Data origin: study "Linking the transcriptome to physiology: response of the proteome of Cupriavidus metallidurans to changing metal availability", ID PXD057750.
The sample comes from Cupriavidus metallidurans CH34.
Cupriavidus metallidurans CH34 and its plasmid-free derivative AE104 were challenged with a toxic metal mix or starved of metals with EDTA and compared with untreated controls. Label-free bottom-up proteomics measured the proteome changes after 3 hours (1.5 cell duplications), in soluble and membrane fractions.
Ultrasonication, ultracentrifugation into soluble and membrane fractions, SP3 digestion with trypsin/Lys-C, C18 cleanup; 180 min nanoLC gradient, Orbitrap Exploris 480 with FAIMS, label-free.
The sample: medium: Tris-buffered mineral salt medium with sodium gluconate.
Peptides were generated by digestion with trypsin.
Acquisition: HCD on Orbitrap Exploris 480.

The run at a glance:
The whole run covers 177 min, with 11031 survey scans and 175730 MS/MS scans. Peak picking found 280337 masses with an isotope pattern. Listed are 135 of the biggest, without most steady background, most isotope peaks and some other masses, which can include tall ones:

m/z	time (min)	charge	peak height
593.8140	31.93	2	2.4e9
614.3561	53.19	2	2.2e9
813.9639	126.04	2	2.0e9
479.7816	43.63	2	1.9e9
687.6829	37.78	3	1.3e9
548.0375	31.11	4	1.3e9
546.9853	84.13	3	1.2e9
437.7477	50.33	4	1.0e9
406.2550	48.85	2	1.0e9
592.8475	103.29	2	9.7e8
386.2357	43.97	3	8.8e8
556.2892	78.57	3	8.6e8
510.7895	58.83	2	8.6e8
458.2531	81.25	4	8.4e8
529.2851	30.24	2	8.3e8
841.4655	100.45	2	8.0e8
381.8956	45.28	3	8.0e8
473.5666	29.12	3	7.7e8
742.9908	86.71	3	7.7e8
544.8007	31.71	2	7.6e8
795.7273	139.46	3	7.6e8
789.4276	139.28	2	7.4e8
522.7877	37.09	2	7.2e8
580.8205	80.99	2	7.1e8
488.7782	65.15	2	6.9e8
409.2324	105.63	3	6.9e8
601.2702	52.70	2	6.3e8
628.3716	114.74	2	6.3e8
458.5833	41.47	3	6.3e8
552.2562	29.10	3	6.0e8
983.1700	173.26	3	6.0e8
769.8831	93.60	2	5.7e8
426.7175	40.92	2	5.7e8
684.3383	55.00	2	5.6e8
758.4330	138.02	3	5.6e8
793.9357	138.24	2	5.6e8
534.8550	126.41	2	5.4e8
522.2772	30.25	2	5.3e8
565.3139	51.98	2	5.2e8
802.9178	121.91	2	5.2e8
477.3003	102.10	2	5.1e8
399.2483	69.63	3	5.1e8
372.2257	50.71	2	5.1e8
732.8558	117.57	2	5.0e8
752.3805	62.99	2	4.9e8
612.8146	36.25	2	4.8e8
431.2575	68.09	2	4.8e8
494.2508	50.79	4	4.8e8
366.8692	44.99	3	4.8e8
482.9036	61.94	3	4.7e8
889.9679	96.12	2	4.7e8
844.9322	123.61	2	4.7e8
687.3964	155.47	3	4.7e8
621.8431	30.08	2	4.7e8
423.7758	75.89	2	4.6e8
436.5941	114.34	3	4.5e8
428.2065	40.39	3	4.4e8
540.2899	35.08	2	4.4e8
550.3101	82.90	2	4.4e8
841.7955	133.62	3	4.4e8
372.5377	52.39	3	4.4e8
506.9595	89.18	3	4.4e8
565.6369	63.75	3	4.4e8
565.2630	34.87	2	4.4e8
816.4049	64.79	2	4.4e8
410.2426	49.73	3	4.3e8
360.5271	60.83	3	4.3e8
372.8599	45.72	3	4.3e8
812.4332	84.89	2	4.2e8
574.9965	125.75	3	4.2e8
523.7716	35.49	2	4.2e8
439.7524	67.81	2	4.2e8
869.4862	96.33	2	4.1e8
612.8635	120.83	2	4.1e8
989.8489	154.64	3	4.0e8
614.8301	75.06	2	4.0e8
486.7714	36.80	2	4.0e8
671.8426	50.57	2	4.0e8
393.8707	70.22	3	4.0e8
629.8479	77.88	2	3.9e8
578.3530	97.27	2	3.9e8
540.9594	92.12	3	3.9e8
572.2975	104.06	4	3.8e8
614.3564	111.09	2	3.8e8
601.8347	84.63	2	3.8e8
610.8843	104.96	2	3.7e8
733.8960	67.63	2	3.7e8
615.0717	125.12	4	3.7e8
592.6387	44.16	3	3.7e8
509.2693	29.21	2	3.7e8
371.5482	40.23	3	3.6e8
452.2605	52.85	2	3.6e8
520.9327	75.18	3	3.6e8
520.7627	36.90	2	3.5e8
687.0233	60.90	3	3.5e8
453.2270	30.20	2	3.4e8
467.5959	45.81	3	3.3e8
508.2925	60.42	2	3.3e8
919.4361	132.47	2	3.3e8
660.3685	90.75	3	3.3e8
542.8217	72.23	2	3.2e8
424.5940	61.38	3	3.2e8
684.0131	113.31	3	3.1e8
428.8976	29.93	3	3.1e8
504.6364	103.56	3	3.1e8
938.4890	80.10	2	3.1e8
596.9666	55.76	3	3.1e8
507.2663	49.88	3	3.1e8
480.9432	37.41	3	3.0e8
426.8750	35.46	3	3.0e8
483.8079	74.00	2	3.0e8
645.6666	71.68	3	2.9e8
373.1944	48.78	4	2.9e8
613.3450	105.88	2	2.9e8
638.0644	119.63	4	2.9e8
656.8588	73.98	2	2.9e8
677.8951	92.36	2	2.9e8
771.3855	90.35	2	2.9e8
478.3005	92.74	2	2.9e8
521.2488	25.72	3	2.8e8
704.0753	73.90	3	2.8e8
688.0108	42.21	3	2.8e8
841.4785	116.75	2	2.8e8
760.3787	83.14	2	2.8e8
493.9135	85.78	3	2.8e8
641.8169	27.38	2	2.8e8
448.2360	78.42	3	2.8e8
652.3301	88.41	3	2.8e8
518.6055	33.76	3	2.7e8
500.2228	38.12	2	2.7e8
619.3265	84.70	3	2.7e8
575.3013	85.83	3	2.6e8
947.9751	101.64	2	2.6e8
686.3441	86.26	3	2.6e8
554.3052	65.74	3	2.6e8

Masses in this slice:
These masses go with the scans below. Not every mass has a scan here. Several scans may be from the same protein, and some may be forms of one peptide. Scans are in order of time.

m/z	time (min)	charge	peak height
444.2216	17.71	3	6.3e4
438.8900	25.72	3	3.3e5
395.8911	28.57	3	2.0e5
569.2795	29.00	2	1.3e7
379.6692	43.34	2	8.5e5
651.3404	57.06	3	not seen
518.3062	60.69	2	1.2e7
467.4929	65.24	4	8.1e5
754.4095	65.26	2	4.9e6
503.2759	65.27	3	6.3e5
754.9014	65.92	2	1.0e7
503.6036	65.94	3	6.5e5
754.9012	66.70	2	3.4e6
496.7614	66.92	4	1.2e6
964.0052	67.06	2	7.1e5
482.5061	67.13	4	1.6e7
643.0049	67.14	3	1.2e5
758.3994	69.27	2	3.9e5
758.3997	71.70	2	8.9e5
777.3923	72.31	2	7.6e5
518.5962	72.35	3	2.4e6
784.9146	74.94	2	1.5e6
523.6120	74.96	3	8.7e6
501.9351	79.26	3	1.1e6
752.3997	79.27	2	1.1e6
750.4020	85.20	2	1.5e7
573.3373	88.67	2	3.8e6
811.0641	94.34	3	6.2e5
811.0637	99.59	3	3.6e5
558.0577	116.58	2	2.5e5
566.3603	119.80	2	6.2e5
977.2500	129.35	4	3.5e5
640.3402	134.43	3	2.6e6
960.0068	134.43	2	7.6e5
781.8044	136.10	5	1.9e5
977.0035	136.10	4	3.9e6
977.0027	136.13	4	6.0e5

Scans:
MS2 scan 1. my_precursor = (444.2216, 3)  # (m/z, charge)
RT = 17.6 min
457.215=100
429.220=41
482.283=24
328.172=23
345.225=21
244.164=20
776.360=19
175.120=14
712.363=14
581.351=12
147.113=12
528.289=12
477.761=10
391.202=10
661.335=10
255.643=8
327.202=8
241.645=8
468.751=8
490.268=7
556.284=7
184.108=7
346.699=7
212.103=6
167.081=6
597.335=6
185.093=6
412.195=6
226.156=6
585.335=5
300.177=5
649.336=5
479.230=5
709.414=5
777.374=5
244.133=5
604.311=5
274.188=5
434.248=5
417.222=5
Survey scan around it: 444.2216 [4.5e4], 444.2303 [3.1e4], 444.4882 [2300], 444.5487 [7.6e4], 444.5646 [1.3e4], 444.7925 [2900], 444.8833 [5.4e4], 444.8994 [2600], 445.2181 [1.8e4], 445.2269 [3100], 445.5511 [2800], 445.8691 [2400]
Matches: {"GATM(ox)SGTQVHAVR": "very strong"}
Peak assignments: y4 (482.283); y3 (345.225); y1 (175.120); y5 (581.351); y9++ (477.761); y4++ (241.645); y9-H2O++ (468.751); y6-NH3++ (346.699); b3-H2O (212.103); y6 (709.414); y2 (274.188); y8++ (434.248)

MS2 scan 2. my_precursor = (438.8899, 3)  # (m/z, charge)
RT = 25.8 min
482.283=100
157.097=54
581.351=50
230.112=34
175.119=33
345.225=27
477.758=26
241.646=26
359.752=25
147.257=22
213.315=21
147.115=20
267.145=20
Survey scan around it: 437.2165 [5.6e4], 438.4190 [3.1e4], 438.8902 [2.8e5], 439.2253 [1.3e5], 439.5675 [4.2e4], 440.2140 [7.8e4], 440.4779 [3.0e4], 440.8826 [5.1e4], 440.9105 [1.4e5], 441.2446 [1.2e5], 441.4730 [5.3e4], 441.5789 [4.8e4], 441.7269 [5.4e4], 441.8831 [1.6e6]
Against scan 1, the neutral mass is about 16.00 Da lighter. Recurring here: that scan's y1, y3, y4, y4++, y5 and y9++.
Matches: {"GATMSGTQVHAVR": "very strong"}
Peak assignments: y4 (482.283); y5 (581.351); b3 (230.112); y1 (175.119); y3 (345.225); y9++ (477.758); y4++ (241.646)

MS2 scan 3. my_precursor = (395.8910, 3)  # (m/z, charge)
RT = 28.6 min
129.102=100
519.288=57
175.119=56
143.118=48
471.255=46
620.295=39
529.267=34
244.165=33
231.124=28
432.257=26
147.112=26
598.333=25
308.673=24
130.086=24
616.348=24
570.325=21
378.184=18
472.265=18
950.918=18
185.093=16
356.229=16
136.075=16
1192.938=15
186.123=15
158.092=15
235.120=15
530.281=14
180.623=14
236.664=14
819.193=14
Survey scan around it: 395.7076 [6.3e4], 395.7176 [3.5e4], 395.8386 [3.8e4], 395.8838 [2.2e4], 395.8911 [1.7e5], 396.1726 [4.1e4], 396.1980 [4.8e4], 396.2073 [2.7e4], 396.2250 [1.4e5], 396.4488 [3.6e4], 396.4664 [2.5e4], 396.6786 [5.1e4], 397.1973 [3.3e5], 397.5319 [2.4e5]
Matches: {"AGKVDVPSGTVR": "very strong"}
Peak assignments: y5 (519.288); y1 (175.119); b5 (471.255); y4 (432.257); y6-H2O (598.333); y6++ (308.673); y6 (616.348); b6 (570.325); b4 (356.229); y1-NH3 (158.092)

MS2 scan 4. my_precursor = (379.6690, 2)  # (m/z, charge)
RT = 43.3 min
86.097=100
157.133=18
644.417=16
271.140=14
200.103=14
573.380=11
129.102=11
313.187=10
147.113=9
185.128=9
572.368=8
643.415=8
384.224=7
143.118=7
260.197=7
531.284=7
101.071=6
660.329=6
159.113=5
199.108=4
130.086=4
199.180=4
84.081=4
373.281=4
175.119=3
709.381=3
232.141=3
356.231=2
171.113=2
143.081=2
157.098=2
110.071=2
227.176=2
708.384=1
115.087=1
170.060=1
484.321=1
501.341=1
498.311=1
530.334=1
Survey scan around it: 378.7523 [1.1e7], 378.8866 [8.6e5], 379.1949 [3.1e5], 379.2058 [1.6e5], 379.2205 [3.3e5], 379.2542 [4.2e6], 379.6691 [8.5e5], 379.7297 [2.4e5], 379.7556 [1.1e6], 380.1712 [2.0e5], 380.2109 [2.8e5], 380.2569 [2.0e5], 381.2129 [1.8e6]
Matches: unidentified

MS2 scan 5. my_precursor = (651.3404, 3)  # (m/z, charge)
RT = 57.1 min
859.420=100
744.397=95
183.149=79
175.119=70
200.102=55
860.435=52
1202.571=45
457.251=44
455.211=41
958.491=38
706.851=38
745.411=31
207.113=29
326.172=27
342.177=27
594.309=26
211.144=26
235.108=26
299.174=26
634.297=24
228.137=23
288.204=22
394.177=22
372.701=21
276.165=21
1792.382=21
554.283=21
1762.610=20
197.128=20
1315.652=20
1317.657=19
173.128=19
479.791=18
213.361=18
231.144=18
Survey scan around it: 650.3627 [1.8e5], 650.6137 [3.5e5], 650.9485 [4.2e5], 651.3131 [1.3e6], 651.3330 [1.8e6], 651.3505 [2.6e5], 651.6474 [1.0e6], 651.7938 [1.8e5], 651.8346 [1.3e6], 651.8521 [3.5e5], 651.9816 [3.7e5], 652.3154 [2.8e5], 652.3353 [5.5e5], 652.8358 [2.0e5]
Matches: {"AAAQVVPIDEVNGPK(cm)ETR": "very weak"}
Peak assignments: y7 (859.420); y1 (175.119); y10 (1202.571); int. PIDE (455.211); y8 (958.491); y12++ (706.851); int. PID (326.172); b4 (342.177); y2 (276.165); int. PIDEV (554.283); y11 (1315.652)

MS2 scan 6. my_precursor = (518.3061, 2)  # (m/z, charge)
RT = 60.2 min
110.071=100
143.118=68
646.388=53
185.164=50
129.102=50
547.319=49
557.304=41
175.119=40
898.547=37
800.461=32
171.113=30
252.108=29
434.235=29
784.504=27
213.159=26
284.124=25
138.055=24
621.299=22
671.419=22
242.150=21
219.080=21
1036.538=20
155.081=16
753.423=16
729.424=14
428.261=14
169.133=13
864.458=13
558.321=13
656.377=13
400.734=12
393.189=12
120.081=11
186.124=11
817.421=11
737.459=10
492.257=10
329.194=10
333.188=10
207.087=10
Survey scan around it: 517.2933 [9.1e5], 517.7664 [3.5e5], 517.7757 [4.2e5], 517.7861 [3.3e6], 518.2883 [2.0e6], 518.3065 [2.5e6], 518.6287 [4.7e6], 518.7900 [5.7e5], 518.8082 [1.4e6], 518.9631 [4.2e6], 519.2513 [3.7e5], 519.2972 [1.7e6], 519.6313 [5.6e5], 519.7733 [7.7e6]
Matches: {"HNILQALAR": "very strong"}
Peak assignments: Imm-H (110.071); y1 (175.119); y8 (898.547); b2 (252.108); y7 (784.504); y6 (671.419)
Likely interfering peptide: IVLKPGEPVEVAM(ox)R, 3+, precursor 518.63. Ions: b2 (213.159); y3 (393.189); y4 (492.257); y5 (621.299); b7 (737.459); y7 (817.421)

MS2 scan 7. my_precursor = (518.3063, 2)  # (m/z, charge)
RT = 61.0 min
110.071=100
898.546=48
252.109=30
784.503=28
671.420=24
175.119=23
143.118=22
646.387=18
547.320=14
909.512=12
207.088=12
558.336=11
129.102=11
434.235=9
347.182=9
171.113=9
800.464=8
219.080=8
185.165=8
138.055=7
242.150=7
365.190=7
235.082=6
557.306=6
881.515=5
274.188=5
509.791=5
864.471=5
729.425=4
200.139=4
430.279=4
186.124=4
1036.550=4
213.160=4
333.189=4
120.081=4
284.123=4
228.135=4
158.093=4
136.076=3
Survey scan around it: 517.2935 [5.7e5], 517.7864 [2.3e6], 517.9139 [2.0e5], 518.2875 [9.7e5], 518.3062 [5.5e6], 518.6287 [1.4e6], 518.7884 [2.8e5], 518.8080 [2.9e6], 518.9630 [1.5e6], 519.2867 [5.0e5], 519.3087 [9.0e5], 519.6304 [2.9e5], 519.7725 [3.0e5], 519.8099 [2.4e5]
Same precursor as scan 6. The peaks in common include that scan's b2, y1, y6, y7 and y8.
Matches: {"HNILQALAR": "very strong"}
Peak assignments: Imm-H (110.071); y8 (898.546); b2 (252.109); y7 (784.503); y6 (671.420); y1 (175.119); y5 (558.336); b3-H2O (347.182); b3 (365.190); b2-NH3 (235.082); y8-NH3 (881.515); prec-NH3++ (509.791); int. NI-CO (200.139); y4 (430.279); int. NI (228.135); y1-NH3 (158.093)
Likely interfering peptide: GIAM(ox)VLTGTR, 2+, precursor 517.79. Ions: b2 (171.113); b3 (242.150); y3 (333.189); y4 (434.235); y5 (547.320); y6 (646.387)

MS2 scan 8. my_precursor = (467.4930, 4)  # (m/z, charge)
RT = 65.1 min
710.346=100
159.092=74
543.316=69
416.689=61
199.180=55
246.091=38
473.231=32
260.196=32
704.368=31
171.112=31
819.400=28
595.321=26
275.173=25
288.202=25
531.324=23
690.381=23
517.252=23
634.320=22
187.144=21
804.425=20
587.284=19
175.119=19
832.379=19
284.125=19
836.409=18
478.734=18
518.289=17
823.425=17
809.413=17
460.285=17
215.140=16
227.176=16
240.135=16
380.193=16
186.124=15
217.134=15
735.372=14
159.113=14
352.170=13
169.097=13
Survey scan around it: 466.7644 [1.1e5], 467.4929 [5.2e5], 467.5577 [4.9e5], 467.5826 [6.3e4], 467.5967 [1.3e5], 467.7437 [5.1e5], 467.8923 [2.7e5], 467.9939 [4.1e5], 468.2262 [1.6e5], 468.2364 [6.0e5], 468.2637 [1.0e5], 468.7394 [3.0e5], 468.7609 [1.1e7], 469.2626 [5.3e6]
Matches: {"HLEHWEIIDYAK(cam)AGK": "strong"}
Peak assignments: Imm-W (159.092); b6++ (416.689); b7++ (473.231); y3 (275.173); y5 (531.324); b4 (517.252); b9++ (587.284); b6 (832.379); y9++ (518.289); b13-H2O++ (823.425); y7 (809.413); y4 (460.285); b3 (380.193); y2-H2O (186.124); y12-H2O++ (735.372); b5++ (352.170)

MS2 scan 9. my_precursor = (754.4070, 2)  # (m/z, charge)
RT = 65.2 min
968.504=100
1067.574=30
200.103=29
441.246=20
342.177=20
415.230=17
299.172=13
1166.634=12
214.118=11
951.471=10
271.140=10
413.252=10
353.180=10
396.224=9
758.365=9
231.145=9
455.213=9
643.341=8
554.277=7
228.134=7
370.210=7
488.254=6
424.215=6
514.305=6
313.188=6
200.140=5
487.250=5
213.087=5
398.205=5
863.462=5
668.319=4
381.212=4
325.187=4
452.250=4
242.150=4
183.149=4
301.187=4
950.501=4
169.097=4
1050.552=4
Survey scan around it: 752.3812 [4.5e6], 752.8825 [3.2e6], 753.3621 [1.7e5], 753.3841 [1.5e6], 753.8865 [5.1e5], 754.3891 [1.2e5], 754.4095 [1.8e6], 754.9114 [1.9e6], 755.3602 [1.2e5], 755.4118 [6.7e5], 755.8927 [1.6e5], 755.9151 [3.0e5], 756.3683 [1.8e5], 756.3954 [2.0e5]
Matches: {"AAAQVVPIDEVNGPK": "very strong"}
Peak assignments: y9 (968.504); y10 (1067.574); int. AQ (200.103); b5 (441.246); b4 (342.177); y4 (415.230); int. AQV (299.172); y11 (1166.634); b3 (214.118); y9-NH3 (951.471); int. AAQ (271.140); a5 (413.252); y7 (758.365); int. PIDE (455.213); y6 (643.341); int. QV (228.134); int. AAQV (370.210); b5-NH3 (424.215); int. QV-CO (200.140); y4-NH3 (398.205); y3 (301.187); y9-H2O (950.501); y10-NH3 (1050.552)

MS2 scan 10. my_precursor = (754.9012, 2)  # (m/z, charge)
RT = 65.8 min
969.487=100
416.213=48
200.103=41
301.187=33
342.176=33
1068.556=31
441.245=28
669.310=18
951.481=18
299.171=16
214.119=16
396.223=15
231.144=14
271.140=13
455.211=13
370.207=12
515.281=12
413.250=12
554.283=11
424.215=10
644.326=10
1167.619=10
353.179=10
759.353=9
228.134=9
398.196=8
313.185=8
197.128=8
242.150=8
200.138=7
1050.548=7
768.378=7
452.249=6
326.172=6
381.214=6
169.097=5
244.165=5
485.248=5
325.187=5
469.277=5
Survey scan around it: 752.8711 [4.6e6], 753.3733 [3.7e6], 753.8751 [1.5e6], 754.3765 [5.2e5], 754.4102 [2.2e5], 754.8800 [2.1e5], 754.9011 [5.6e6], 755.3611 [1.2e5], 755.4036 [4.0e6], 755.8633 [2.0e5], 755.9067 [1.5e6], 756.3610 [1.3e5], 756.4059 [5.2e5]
Relative to scan 9, this peptide measures about 0.99 Da heavier. The peaks in common include scan 9's b3, b4, b5 and y3. Moved by the same mass: that scan's y4 to 416.213, y6 to 644.326, y7 to 759.353, y9 to 969.487, y10 to 1068.556.
Matches: {"AAAQVVPIDEVN(deam)GPK": "very strong"}
Peak assignments: y9 (969.487); y4 (416.213); int. AQ (200.103); y3 (301.187); b4 (342.176); y10 (1068.556); b5 (441.245); int. PIDEVN(deam) (669.310); y9-H2O (951.481); int. AQV (299.171); b3 (214.119); int. AAQ (271.140); int. PIDE (455.211); int. AAQV (370.207); y5 (515.281); a5 (413.250); int. PIDEV (554.283); b5-NH3 (424.215); y6 (644.326); y11 (1167.619); y7 (759.353); int. QV (228.134); int. VP (197.128); int. QV-CO (200.138); y10-H2O (1050.548); int. PID (326.172); y2 (244.165); y9++ (485.248)

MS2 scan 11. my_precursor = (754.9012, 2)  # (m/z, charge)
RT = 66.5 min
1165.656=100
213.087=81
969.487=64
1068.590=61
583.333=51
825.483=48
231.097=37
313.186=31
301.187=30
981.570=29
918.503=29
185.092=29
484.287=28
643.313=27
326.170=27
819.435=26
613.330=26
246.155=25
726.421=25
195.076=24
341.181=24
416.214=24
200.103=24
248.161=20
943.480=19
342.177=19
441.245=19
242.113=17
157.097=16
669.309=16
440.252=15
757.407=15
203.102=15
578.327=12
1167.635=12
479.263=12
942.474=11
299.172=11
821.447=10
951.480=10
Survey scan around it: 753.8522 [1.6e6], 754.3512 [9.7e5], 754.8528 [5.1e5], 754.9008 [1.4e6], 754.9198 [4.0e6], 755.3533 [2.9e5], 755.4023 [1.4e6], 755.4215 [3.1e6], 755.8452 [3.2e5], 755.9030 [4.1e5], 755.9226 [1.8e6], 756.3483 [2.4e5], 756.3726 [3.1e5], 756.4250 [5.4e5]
The same precursor as scan 10. Recurring here: that scan's b4, b5, y3, y4, y9 and y11.
Matches: {"AAAQVVPIDEVN(deam)GPK": "strong"}
Peak assignments: y9 (969.487); y3 (301.187); y4 (416.214); b4 (342.177); b5 (441.245); y11 (1167.635); y9-H2O (951.480)

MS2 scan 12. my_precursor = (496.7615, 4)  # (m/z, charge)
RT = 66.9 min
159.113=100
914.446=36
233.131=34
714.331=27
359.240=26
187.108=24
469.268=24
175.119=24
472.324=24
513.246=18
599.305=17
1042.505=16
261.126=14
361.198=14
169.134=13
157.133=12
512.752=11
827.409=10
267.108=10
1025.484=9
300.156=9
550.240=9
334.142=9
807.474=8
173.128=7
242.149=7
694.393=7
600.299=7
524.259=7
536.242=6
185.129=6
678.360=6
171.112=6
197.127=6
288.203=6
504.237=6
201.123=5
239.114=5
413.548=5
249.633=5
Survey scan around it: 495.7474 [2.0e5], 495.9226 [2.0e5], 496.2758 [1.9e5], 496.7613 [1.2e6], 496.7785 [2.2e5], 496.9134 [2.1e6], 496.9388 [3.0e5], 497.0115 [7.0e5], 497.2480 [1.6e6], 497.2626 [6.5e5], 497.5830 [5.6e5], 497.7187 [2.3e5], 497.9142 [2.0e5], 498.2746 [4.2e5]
Matches: {"HEAGDGSK(cam)PYVSGGLLAIR": "very weak"}
Peak assignments: y3 (359.240); y1 (175.119); y4 (472.324); b2 (267.108); b10++ (550.240); y2 (288.203); a2 (239.114)

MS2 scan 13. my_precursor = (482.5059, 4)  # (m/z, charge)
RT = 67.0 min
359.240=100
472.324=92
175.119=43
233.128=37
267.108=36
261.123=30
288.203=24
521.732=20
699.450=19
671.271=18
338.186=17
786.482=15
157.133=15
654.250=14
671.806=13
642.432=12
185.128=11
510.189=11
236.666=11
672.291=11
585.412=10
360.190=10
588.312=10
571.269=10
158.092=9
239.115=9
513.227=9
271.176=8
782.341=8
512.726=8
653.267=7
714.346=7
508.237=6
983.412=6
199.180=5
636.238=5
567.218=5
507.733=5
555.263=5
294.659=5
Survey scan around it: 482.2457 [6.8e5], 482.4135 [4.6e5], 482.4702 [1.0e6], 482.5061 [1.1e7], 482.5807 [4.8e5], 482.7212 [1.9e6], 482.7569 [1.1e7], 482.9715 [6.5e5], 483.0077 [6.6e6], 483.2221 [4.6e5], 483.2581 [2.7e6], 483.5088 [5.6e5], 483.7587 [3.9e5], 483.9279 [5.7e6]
Matches: {"HEAGDGSKPYVSGGLLAIR": "very strong"}
Peak assignments: y3 (359.240); y4 (472.324); y1 (175.119); int. PY-CO (233.128); b2 (267.108); int. PY (261.123); y2 (288.203); b10++ (521.732); y7 (699.450); y8 (786.482); int. LA-CO (157.133); b7 (654.250); b14++ (671.806); y6 (642.432); int. LA (185.128); b5 (510.189); y4++ (236.666); y5 (585.412); int. PYV (360.190); b11++ (571.269); y1-NH3 (158.092); a2 (239.115); b10-H2O++ iso1 (513.227); y2-NH3 (271.176); b8 (782.341); b10-H2O++ (512.726); b7-H2O (636.238); b6 (567.218)

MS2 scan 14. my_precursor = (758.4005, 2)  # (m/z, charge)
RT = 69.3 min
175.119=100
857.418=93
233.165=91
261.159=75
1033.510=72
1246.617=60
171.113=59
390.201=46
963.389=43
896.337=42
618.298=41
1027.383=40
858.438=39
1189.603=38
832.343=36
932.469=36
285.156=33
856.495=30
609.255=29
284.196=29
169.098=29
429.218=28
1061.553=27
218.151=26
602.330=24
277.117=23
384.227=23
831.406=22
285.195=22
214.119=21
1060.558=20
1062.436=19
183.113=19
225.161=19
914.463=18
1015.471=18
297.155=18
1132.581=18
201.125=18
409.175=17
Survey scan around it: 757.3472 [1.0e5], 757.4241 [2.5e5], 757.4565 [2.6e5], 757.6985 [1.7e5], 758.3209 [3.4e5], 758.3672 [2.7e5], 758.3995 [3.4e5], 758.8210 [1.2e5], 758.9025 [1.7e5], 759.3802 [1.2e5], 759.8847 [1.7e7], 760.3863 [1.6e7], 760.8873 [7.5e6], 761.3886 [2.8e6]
Matches: {"VAVGGVTGW(ox)AGGELAR": "moderate"}
Peak assignments: y1 (175.119); y8-H2O (857.418); y10 (1033.510); y13 (1246.617); b2 (171.113); y12 (1189.603); y9 (932.469); int. AVGG (285.156); y8-H2O++ (429.218); y6 (602.330); b5 (384.227); int. VGG (214.119); b10 (914.463); y11 (1132.581)

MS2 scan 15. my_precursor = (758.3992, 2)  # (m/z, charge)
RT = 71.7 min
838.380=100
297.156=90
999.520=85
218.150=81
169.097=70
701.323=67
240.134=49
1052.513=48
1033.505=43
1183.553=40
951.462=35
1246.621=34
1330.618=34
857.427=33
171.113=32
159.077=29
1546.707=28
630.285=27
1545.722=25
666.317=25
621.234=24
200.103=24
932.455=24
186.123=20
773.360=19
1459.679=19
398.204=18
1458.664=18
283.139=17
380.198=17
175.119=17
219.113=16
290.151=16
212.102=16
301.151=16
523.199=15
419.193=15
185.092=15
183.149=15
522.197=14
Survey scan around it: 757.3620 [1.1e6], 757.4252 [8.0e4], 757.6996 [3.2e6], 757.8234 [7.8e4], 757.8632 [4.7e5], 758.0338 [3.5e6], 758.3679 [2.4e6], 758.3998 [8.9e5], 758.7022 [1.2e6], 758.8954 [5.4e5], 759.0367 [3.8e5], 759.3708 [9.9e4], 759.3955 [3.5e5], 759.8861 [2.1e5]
Matches: {"VAVGGVTGW(ox)AGGELAR": "very weak"}
Peak assignments: y10 (1033.505); y13 (1246.621); y8-H2O (857.427); b2 (171.113); y9 (932.455); y1 (175.119)

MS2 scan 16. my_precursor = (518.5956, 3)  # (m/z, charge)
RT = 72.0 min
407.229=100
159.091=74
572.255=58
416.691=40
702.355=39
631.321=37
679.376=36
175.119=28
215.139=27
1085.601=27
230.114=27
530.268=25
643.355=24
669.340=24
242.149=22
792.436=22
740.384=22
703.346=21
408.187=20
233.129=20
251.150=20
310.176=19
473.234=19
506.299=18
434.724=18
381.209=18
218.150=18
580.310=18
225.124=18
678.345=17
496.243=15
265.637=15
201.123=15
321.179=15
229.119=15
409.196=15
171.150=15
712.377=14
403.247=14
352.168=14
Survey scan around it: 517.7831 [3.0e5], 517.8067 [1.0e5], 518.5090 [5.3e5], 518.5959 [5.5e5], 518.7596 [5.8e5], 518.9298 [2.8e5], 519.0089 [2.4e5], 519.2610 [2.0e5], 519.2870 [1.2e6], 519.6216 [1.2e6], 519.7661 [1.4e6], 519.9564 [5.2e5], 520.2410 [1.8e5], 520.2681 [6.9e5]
Against scan 8, this peptide measures about 313.18 Da lighter. The peaks in common include that scan's b5++, b6++ and b7++. Moved by the same mass: that scan's y5 to 218.150 (y2 here), y7 to 496.243 (y4 here).
Matches: {"HLEHWEIIDYAK": "very strong"}
Peak assignments: Imm-W (159.091); b6++ (416.691); b2 (251.150); b7++ (473.234); y3 (381.209); y2 (218.150); y4 (496.243); y2-NH3 (201.123); b5++ (352.168)
Likely interfering peptide: LQTQTDLIHVPYK, 3+, precursor 519.29. Ions: b2 (242.149); y2 (310.176); y3 (407.229); y4 (506.299); y5 (643.355); y9 (1085.601)

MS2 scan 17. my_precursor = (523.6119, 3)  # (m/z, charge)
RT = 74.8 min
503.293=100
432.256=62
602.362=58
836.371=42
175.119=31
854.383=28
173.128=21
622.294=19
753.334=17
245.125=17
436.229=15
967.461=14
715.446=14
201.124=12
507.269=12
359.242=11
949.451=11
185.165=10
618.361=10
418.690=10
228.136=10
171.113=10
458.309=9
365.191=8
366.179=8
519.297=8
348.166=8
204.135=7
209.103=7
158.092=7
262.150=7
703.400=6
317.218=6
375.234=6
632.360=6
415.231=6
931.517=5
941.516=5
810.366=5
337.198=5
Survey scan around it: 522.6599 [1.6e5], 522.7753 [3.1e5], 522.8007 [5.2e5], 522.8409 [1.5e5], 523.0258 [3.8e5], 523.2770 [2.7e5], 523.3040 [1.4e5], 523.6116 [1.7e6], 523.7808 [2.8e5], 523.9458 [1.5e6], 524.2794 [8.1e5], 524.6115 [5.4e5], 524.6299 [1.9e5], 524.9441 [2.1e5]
Matches: {"GVAHAADMTLVAGLSR": "very strong"}
Peak assignments: y5 (503.293); y4 (432.256); y6 (602.362); b9-H2O (836.371); y1 (175.119); b9 (854.383); int. LS-CO (173.128); b7 (622.294); b8 (753.334); y2-NH3 (245.125); b5 (436.229); b10 (967.461); y7 (715.446); int. LS (201.124); b6 (507.269); b10-H2O (949.451); b9-H2O++ (418.690); b3 (228.136); int. VA (171.113); b4 (365.191); int. AH (209.103); y1-NH3 (158.092); y2 (262.150); y3 (375.234); y4-NH3 (415.231); a4 (337.198)

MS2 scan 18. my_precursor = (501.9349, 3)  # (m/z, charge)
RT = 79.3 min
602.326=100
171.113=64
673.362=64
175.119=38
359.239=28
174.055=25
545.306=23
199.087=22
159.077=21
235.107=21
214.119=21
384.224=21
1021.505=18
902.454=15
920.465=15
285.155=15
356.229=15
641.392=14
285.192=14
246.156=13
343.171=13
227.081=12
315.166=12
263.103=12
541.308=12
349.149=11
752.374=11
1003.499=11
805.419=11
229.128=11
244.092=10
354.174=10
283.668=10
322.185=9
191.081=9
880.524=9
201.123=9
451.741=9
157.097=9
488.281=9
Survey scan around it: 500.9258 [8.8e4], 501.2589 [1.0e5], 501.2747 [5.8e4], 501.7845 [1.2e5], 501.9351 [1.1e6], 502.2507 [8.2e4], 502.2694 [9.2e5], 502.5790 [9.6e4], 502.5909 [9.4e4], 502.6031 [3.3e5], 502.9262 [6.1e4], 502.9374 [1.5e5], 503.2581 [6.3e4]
Matches: {"VAVGGVTGW(kyn)AGGELAR": "strong"}
Peak assignments: y6 (602.326); b2 (171.113); y7 (673.362); y1 (175.119); y3 (359.239); y5 (545.306); int. TG (159.077); int. VGG (214.119); b5 (384.224); y10 (1021.505); y9-H2O (902.454); y9 (920.465); int. AVGG (285.155); a5 (356.229); y2 (246.156); int. GGVT (315.166); int. TGW(kyn) (349.149); y10-H2O (1003.499); y2-NH3 (229.128); int. GGE (244.092); int. VT (201.123); int. VG (157.097); y4 (488.281)

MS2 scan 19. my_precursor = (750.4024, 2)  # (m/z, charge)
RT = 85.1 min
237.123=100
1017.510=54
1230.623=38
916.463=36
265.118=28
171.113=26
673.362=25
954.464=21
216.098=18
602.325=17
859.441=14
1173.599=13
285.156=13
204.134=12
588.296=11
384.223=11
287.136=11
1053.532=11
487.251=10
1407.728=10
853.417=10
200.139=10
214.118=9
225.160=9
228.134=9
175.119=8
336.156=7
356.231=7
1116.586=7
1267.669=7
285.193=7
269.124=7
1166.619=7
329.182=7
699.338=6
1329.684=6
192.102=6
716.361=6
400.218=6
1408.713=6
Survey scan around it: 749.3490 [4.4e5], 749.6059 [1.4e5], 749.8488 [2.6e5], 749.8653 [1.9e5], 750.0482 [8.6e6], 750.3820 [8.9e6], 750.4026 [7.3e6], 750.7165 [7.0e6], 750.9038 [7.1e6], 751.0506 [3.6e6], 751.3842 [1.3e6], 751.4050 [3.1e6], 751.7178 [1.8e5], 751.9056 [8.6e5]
Compared with scan 18, the neutral mass is about 3.99 Da lighter. Recurring here: scan 18's b2, b5, y1, y6 and y7. Shifted by that mass: that scan's y9 to 916.463, y10 to 1017.510.
Matches: {"VAVGGVTGWAGGELAR": "very strong"}
Peak assignments: y10 (1017.510); y13 (1230.623); y9 (916.463); b2 (171.113); y7 (673.362); y6 (602.325); y8 (859.441); y12 (1173.599); int. AVGG (285.156); b5 (384.223); int. VGG (214.118); int. AVG (228.134); y1 (175.119); a5 (356.231); y11 (1116.586); y14 (1329.684)
Likely interfering peptide: TYATNILGM(ox)TLVTHQTGPEGK, 3+, precursor 750.05. Ions: y2 (204.134); b2 (265.118); b3 (336.156); y5 (487.251); y6 (588.296); y7 (716.361); y8 (853.417); y9 (954.464); y10 (1053.532); y11 (1166.619); y12 (1267.669)

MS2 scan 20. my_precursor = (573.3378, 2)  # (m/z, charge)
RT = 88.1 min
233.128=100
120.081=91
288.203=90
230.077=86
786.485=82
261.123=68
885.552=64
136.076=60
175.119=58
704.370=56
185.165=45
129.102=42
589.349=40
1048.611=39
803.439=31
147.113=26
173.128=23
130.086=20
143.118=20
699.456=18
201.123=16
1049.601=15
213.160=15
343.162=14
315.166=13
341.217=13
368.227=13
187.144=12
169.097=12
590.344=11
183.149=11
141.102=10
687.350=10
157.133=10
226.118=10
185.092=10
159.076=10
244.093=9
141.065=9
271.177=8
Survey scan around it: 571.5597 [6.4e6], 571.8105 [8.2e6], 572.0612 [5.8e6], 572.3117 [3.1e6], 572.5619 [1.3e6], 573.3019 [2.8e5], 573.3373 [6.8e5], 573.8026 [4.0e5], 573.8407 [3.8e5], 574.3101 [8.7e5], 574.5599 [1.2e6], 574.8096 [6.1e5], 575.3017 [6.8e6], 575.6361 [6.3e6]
Relative to scan 13, this peptide measures about 781.33 Da lighter. Shared peaks include that scan's y1, y2, y7 and y8.
Matches: {"PYVSGGLLAIR": "very strong"}
Peak assignments: a2 (233.128); y2 (288.203); y8 (786.485); b2 (261.123); y9 (885.552); Imm-Y (136.076); y1 (175.119); y10 (1048.611); y7 (699.456); int. SGGL (315.166); int. GGLL (341.217); y2-NH3 (271.177)

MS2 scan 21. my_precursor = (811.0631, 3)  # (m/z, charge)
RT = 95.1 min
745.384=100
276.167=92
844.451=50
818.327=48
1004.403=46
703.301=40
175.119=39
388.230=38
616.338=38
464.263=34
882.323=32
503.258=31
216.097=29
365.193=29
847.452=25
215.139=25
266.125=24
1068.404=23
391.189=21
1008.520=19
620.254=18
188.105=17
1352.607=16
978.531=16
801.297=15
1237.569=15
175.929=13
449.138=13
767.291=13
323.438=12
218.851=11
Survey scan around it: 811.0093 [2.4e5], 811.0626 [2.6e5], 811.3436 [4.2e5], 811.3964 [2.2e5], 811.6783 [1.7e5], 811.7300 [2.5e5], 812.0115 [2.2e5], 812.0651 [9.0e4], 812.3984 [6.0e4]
Matches: {"GAHVVVGTSGLTDDDYVEIDAAAR": "very strong"}
Peak assignments: y7 (745.384); y8 (844.451); y1 (175.119); y4 (388.230); y6 (616.338); b5 (464.263); y5 (503.258); b4 (365.193); int. LT (215.139); b3 (266.125); y12 (1352.607); b11 (978.531); y11 (1237.569)

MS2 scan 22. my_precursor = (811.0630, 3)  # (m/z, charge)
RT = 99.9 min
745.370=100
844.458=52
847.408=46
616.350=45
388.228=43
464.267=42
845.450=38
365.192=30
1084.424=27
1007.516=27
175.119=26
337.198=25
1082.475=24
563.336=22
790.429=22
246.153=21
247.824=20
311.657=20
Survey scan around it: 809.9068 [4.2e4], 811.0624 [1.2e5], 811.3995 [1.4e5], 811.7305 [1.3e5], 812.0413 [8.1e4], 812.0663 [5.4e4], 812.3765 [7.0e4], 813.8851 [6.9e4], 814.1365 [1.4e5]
The same precursor as scan 21, but 5 min later. The peaks in common include scan 21's b4, b5, y1, y4, y6, y7 and y8.
Matches: {"GAHVVVGTSGLTDDDYVEIDAAAR": "strong"}
Peak assignments: y7 (745.370); y8 (844.458); y6 (616.350); y4 (388.228); b5 (464.267); b4 (365.192); y9 (1007.516); y1 (175.119); a4 (337.198); b6 (563.336); b9-H2O (790.429); y2 (246.153)

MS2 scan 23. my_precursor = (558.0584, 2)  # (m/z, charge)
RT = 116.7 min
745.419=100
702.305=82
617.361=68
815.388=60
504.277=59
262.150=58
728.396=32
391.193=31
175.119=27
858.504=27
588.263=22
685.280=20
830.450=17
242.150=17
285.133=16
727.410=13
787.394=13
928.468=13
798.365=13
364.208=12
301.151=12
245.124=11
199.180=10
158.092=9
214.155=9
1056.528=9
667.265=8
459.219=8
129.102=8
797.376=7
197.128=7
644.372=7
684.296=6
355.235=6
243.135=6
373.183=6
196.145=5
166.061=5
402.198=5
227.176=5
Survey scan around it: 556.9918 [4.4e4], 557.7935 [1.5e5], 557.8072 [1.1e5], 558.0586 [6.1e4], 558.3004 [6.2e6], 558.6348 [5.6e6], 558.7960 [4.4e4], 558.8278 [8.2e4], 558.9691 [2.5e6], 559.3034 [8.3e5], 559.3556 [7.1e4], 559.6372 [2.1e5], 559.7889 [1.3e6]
Matches: no confident match

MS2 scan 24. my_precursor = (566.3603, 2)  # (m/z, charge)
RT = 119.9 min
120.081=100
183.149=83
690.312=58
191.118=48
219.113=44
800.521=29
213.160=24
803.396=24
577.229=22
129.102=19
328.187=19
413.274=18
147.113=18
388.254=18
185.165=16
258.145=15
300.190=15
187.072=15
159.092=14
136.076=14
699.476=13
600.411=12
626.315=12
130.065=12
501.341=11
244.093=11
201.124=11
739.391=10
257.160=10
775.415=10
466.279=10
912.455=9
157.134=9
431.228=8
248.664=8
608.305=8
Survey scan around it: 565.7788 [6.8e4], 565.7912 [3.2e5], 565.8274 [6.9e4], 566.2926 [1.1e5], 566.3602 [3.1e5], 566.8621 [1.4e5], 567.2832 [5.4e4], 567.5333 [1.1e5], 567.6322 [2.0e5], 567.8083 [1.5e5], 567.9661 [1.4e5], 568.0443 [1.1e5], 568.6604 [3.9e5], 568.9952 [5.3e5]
Matches: {"FAITVVLLQK": "very strong"}
Peak assignments: Imm-F (120.081); a2 (191.118); b2 (219.113); y7 (800.521); y1-H2O (129.102); int. ITVV (413.274); y1 (147.113); y3 (388.254); y2-NH3 (258.145); int. TVV (300.190); y6 (699.476); y5 (600.411); y4 (501.341); y2-H2O (257.160)

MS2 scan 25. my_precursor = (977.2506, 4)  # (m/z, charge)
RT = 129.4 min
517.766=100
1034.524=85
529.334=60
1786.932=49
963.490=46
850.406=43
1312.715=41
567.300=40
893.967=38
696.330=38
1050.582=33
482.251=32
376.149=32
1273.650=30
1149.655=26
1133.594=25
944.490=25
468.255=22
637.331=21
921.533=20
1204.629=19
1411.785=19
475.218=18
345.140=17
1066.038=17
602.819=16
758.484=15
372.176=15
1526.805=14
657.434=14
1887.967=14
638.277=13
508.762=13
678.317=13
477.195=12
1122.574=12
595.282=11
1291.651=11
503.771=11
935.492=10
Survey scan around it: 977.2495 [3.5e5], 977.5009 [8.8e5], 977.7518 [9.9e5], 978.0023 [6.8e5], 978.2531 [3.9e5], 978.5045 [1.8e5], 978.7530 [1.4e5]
Matches: {"LTGHADTPGIAVASIEELN(deam)QTPYDVYVEYTKPTIAK": "moderate", "LTGHADTPGIAVASIEELNQ(deam)TPYDVYVEYTKPTIAK": "very weak", "LTGHADTPGIAVASIEELNQTPYDVYVEYTKPTIAK picked at isotope +1": "very weak"}
Peak assignments, assuming the first: b11++ (517.766); b11 (1034.524); y5 (529.334); y15 (1786.932); b10 (963.490); b9 (850.406); y11 (1312.715); b12++ (567.300); y15++ (893.967); b7 (696.330); y9 (1050.582); b10++ (482.251); int. PYD (376.149); b14-H2O (1273.650); y10 (1149.655); b12 (1133.594); y16++ (944.490); b14-H2O++ (637.331); y8 (921.533); b13 (1204.629); y12 (1411.785); int. PYDV (475.218); int. N(deam)QT (345.140); y18++ (1066.038); b13++ (602.819); y7 (758.484); int. IEE (372.176); y13 (1526.805); y6 (657.434); y16 (1887.967); b11-H2O++ (508.762); b7-H2O (678.317); int. TPYD (477.195); y19++ (1122.574); b6 (595.282); b14 (1291.651); y16-H2O++ (935.492)

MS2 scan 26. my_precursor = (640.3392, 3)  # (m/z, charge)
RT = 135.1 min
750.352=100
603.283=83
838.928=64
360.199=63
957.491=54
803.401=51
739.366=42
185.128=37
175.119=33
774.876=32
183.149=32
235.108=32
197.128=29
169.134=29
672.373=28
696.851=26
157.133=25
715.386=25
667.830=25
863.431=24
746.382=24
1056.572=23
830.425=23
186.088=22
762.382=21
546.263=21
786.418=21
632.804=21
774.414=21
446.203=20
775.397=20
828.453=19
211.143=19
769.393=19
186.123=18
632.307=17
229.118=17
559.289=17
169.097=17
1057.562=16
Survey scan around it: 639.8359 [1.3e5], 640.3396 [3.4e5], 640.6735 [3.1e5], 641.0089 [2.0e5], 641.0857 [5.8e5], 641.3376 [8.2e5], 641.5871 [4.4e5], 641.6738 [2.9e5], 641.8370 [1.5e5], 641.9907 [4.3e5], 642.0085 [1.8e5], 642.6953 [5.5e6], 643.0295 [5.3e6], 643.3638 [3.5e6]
Matches: {"LPGYQLGVEVIFGADGQR": "very strong"}
Peak assignments: y7 (750.352); y6 (603.283); y3 (360.199); b9 (957.491); y1 (175.119); a2 (183.149); b6 (672.373); y8 (863.431); b10 (1056.572); int. GQ (186.088); y5 (546.263); int. PGYQ (446.203); b8 (828.453); b2 (211.143); int. VE (229.118); b5 (559.289)

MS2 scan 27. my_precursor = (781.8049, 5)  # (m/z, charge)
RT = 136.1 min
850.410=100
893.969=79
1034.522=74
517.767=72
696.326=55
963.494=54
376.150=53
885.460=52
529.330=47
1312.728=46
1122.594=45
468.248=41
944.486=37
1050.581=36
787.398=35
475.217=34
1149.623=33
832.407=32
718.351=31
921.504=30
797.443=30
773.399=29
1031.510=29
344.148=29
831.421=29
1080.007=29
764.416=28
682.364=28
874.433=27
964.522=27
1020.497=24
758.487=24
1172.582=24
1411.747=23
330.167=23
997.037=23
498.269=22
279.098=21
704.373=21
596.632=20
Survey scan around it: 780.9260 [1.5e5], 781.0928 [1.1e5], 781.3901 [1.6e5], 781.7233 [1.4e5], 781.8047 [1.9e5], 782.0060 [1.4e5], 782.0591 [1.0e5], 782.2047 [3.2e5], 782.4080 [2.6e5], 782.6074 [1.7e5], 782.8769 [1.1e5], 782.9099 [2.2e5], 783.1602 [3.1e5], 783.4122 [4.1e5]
Matches: {"LTGHADTPGIAVASIEELNQTPYDVYVEYTKPTIAK": "strong"}
Peak assignments: b9 (850.410); y15++ (893.969); b11 (1034.522); b11++ (517.767); b7 (696.326); b10 (963.494); int. PYD (376.150); y15-NH3++ (885.460); y5 (529.330); y11 (1312.728); y16++ (944.486); y9 (1050.581); int. PYDV (475.217); b9-H2O (832.407); y7 (758.487); int. SIE (330.167); int. YD (279.098)

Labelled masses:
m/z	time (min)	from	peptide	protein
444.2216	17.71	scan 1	GATM(ox)SGTQVHAVR	4-hydroxy-tetrahydrodipicolinate reductase (Q1LIE4)
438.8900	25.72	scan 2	GATMSGTQVHAVR	4-hydroxy-tetrahydrodipicolinate reductase (Q1LIE4)
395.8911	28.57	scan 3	AGKVDVPSGTVR	4-hydroxy-tetrahydrodipicolinate reductase (Q1LIE4)
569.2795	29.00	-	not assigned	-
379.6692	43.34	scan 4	not assigned	-
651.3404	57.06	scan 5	AAAQVVPIDEVNGPK(cm)ETR (only a guess)	4-hydroxy-tetrahydrodipicolinate reductase (Q1LIE4), if the peptide is right
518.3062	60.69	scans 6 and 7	HNILQALAR	4-hydroxy-tetrahydrodipicolinate reductase (Q1LIE4)
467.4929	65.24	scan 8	HLEHWEIIDYAK(cam)AGK	4-hydroxy-tetrahydrodipicolinate reductase (Q1LIE4)
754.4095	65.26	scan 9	AAAQVVPIDEVNGPK	4-hydroxy-tetrahydrodipicolinate reductase (Q1LIE4)
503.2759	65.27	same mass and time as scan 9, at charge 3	AAAQVVPIDEVNGPK	4-hydroxy-tetrahydrodipicolinate reductase (Q1LIE4)
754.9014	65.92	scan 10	AAAQVVPIDEVN(deam)GPK	4-hydroxy-tetrahydrodipicolinate reductase (Q1LIE4)
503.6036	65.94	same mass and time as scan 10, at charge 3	AAAQVVPIDEVN(deam)GPK	4-hydroxy-tetrahydrodipicolinate reductase (Q1LIE4)
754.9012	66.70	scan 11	AAAQVVPIDEVN(deam)GPK	4-hydroxy-tetrahydrodipicolinate reductase (Q1LIE4)
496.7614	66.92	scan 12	HEAGDGSK(cam)PYVSGGLLAIR (only a guess)	4-hydroxy-tetrahydrodipicolinate reductase (Q1LIE4), if the peptide is right
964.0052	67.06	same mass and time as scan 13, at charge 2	HEAGDGSKPYVSGGLLAIR	4-hydroxy-tetrahydrodipicolinate reductase (Q1LIE4)
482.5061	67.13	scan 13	HEAGDGSKPYVSGGLLAIR	4-hydroxy-tetrahydrodipicolinate reductase (Q1LIE4)
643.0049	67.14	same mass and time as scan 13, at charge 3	HEAGDGSKPYVSGGLLAIR	4-hydroxy-tetrahydrodipicolinate reductase (Q1LIE4)
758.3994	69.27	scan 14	VAVGGVTGW(ox)AGGELAR (uncertain)	4-hydroxy-tetrahydrodipicolinate reductase (Q1LIE4), if the peptide is right
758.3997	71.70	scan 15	VAVGGVTGW(ox)AGGELAR (only a guess)	4-hydroxy-tetrahydrodipicolinate reductase (Q1LIE4), if the peptide is right
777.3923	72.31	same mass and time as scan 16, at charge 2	HLEHWEIIDYAK	4-hydroxy-tetrahydrodipicolinate reductase (Q1LIE4)
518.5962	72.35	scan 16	HLEHWEIIDYAK	4-hydroxy-tetrahydrodipicolinate reductase (Q1LIE4)
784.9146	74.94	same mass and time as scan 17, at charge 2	GVAHAADMTLVAGLSR	4-hydroxy-tetrahydrodipicolinate reductase (Q1LIE4)
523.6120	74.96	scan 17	GVAHAADMTLVAGLSR	4-hydroxy-tetrahydrodipicolinate reductase (Q1LIE4)
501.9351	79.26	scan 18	VAVGGVTGW(kyn)AGGELAR	4-hydroxy-tetrahydrodipicolinate reductase (Q1LIE4)
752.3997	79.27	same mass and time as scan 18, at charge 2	VAVGGVTGW(kyn)AGGELAR	4-hydroxy-tetrahydrodipicolinate reductase (Q1LIE4)
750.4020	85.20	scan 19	VAVGGVTGWAGGELAR	4-hydroxy-tetrahydrodipicolinate reductase (Q1LIE4)
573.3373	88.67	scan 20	PYVSGGLLAIR	4-hydroxy-tetrahydrodipicolinate reductase (Q1LIE4)
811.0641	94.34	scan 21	GAHVVVGTSGLTDDDYVEIDAAAR	4-hydroxy-tetrahydrodipicolinate reductase (Q1LIE4)
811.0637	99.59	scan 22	GAHVVVGTSGLTDDDYVEIDAAAR	4-hydroxy-tetrahydrodipicolinate reductase (Q1LIE4)
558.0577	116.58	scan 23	not assigned	-
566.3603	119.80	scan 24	FAITVVLLQK	4-hydroxy-tetrahydrodipicolinate reductase (Q1LIE4)
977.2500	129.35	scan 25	LTGHADTPGIAVASIEELN(deam)QTPYDVYVEYTKPTIAK (uncertain)	4-hydroxy-tetrahydrodipicolinate reductase (Q1LIE4)
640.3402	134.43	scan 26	LPGYQLGVEVIFGADGQR	4-hydroxy-tetrahydrodipicolinate reductase (Q1LIE4)
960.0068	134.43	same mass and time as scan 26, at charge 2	LPGYQLGVEVIFGADGQR	4-hydroxy-tetrahydrodipicolinate reductase (Q1LIE4)
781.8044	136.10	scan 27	LTGHADTPGIAVASIEELNQTPYDVYVEYTKPTIAK	4-hydroxy-tetrahydrodipicolinate reductase (Q1LIE4)
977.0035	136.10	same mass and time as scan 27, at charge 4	LTGHADTPGIAVASIEELNQTPYDVYVEYTKPTIAK	4-hydroxy-tetrahydrodipicolinate reductase (Q1LIE4)
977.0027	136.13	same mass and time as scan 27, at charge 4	LTGHADTPGIAVASIEELNQTPYDVYVEYTKPTIAK	4-hydroxy-tetrahydrodipicolinate reductase (Q1LIE4)

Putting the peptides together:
- Scans 1, 2, 3, 6, 7, 8, 9, 10, 11, 13, 16, 17, 18, 19, 20, 21, 22, 24, 25, 26 and 27: 14 peptides of 4-hydroxy-tetrahydrodipicolinate reductase (Rmet_3210, Q1LIE4). These scans cover residues 7-38, 48-116, 128-137, 145-168, 179-193, 197-227 and 232-250 of its 269 residues. Scans 5, 12, 14 and 15 may belong here too.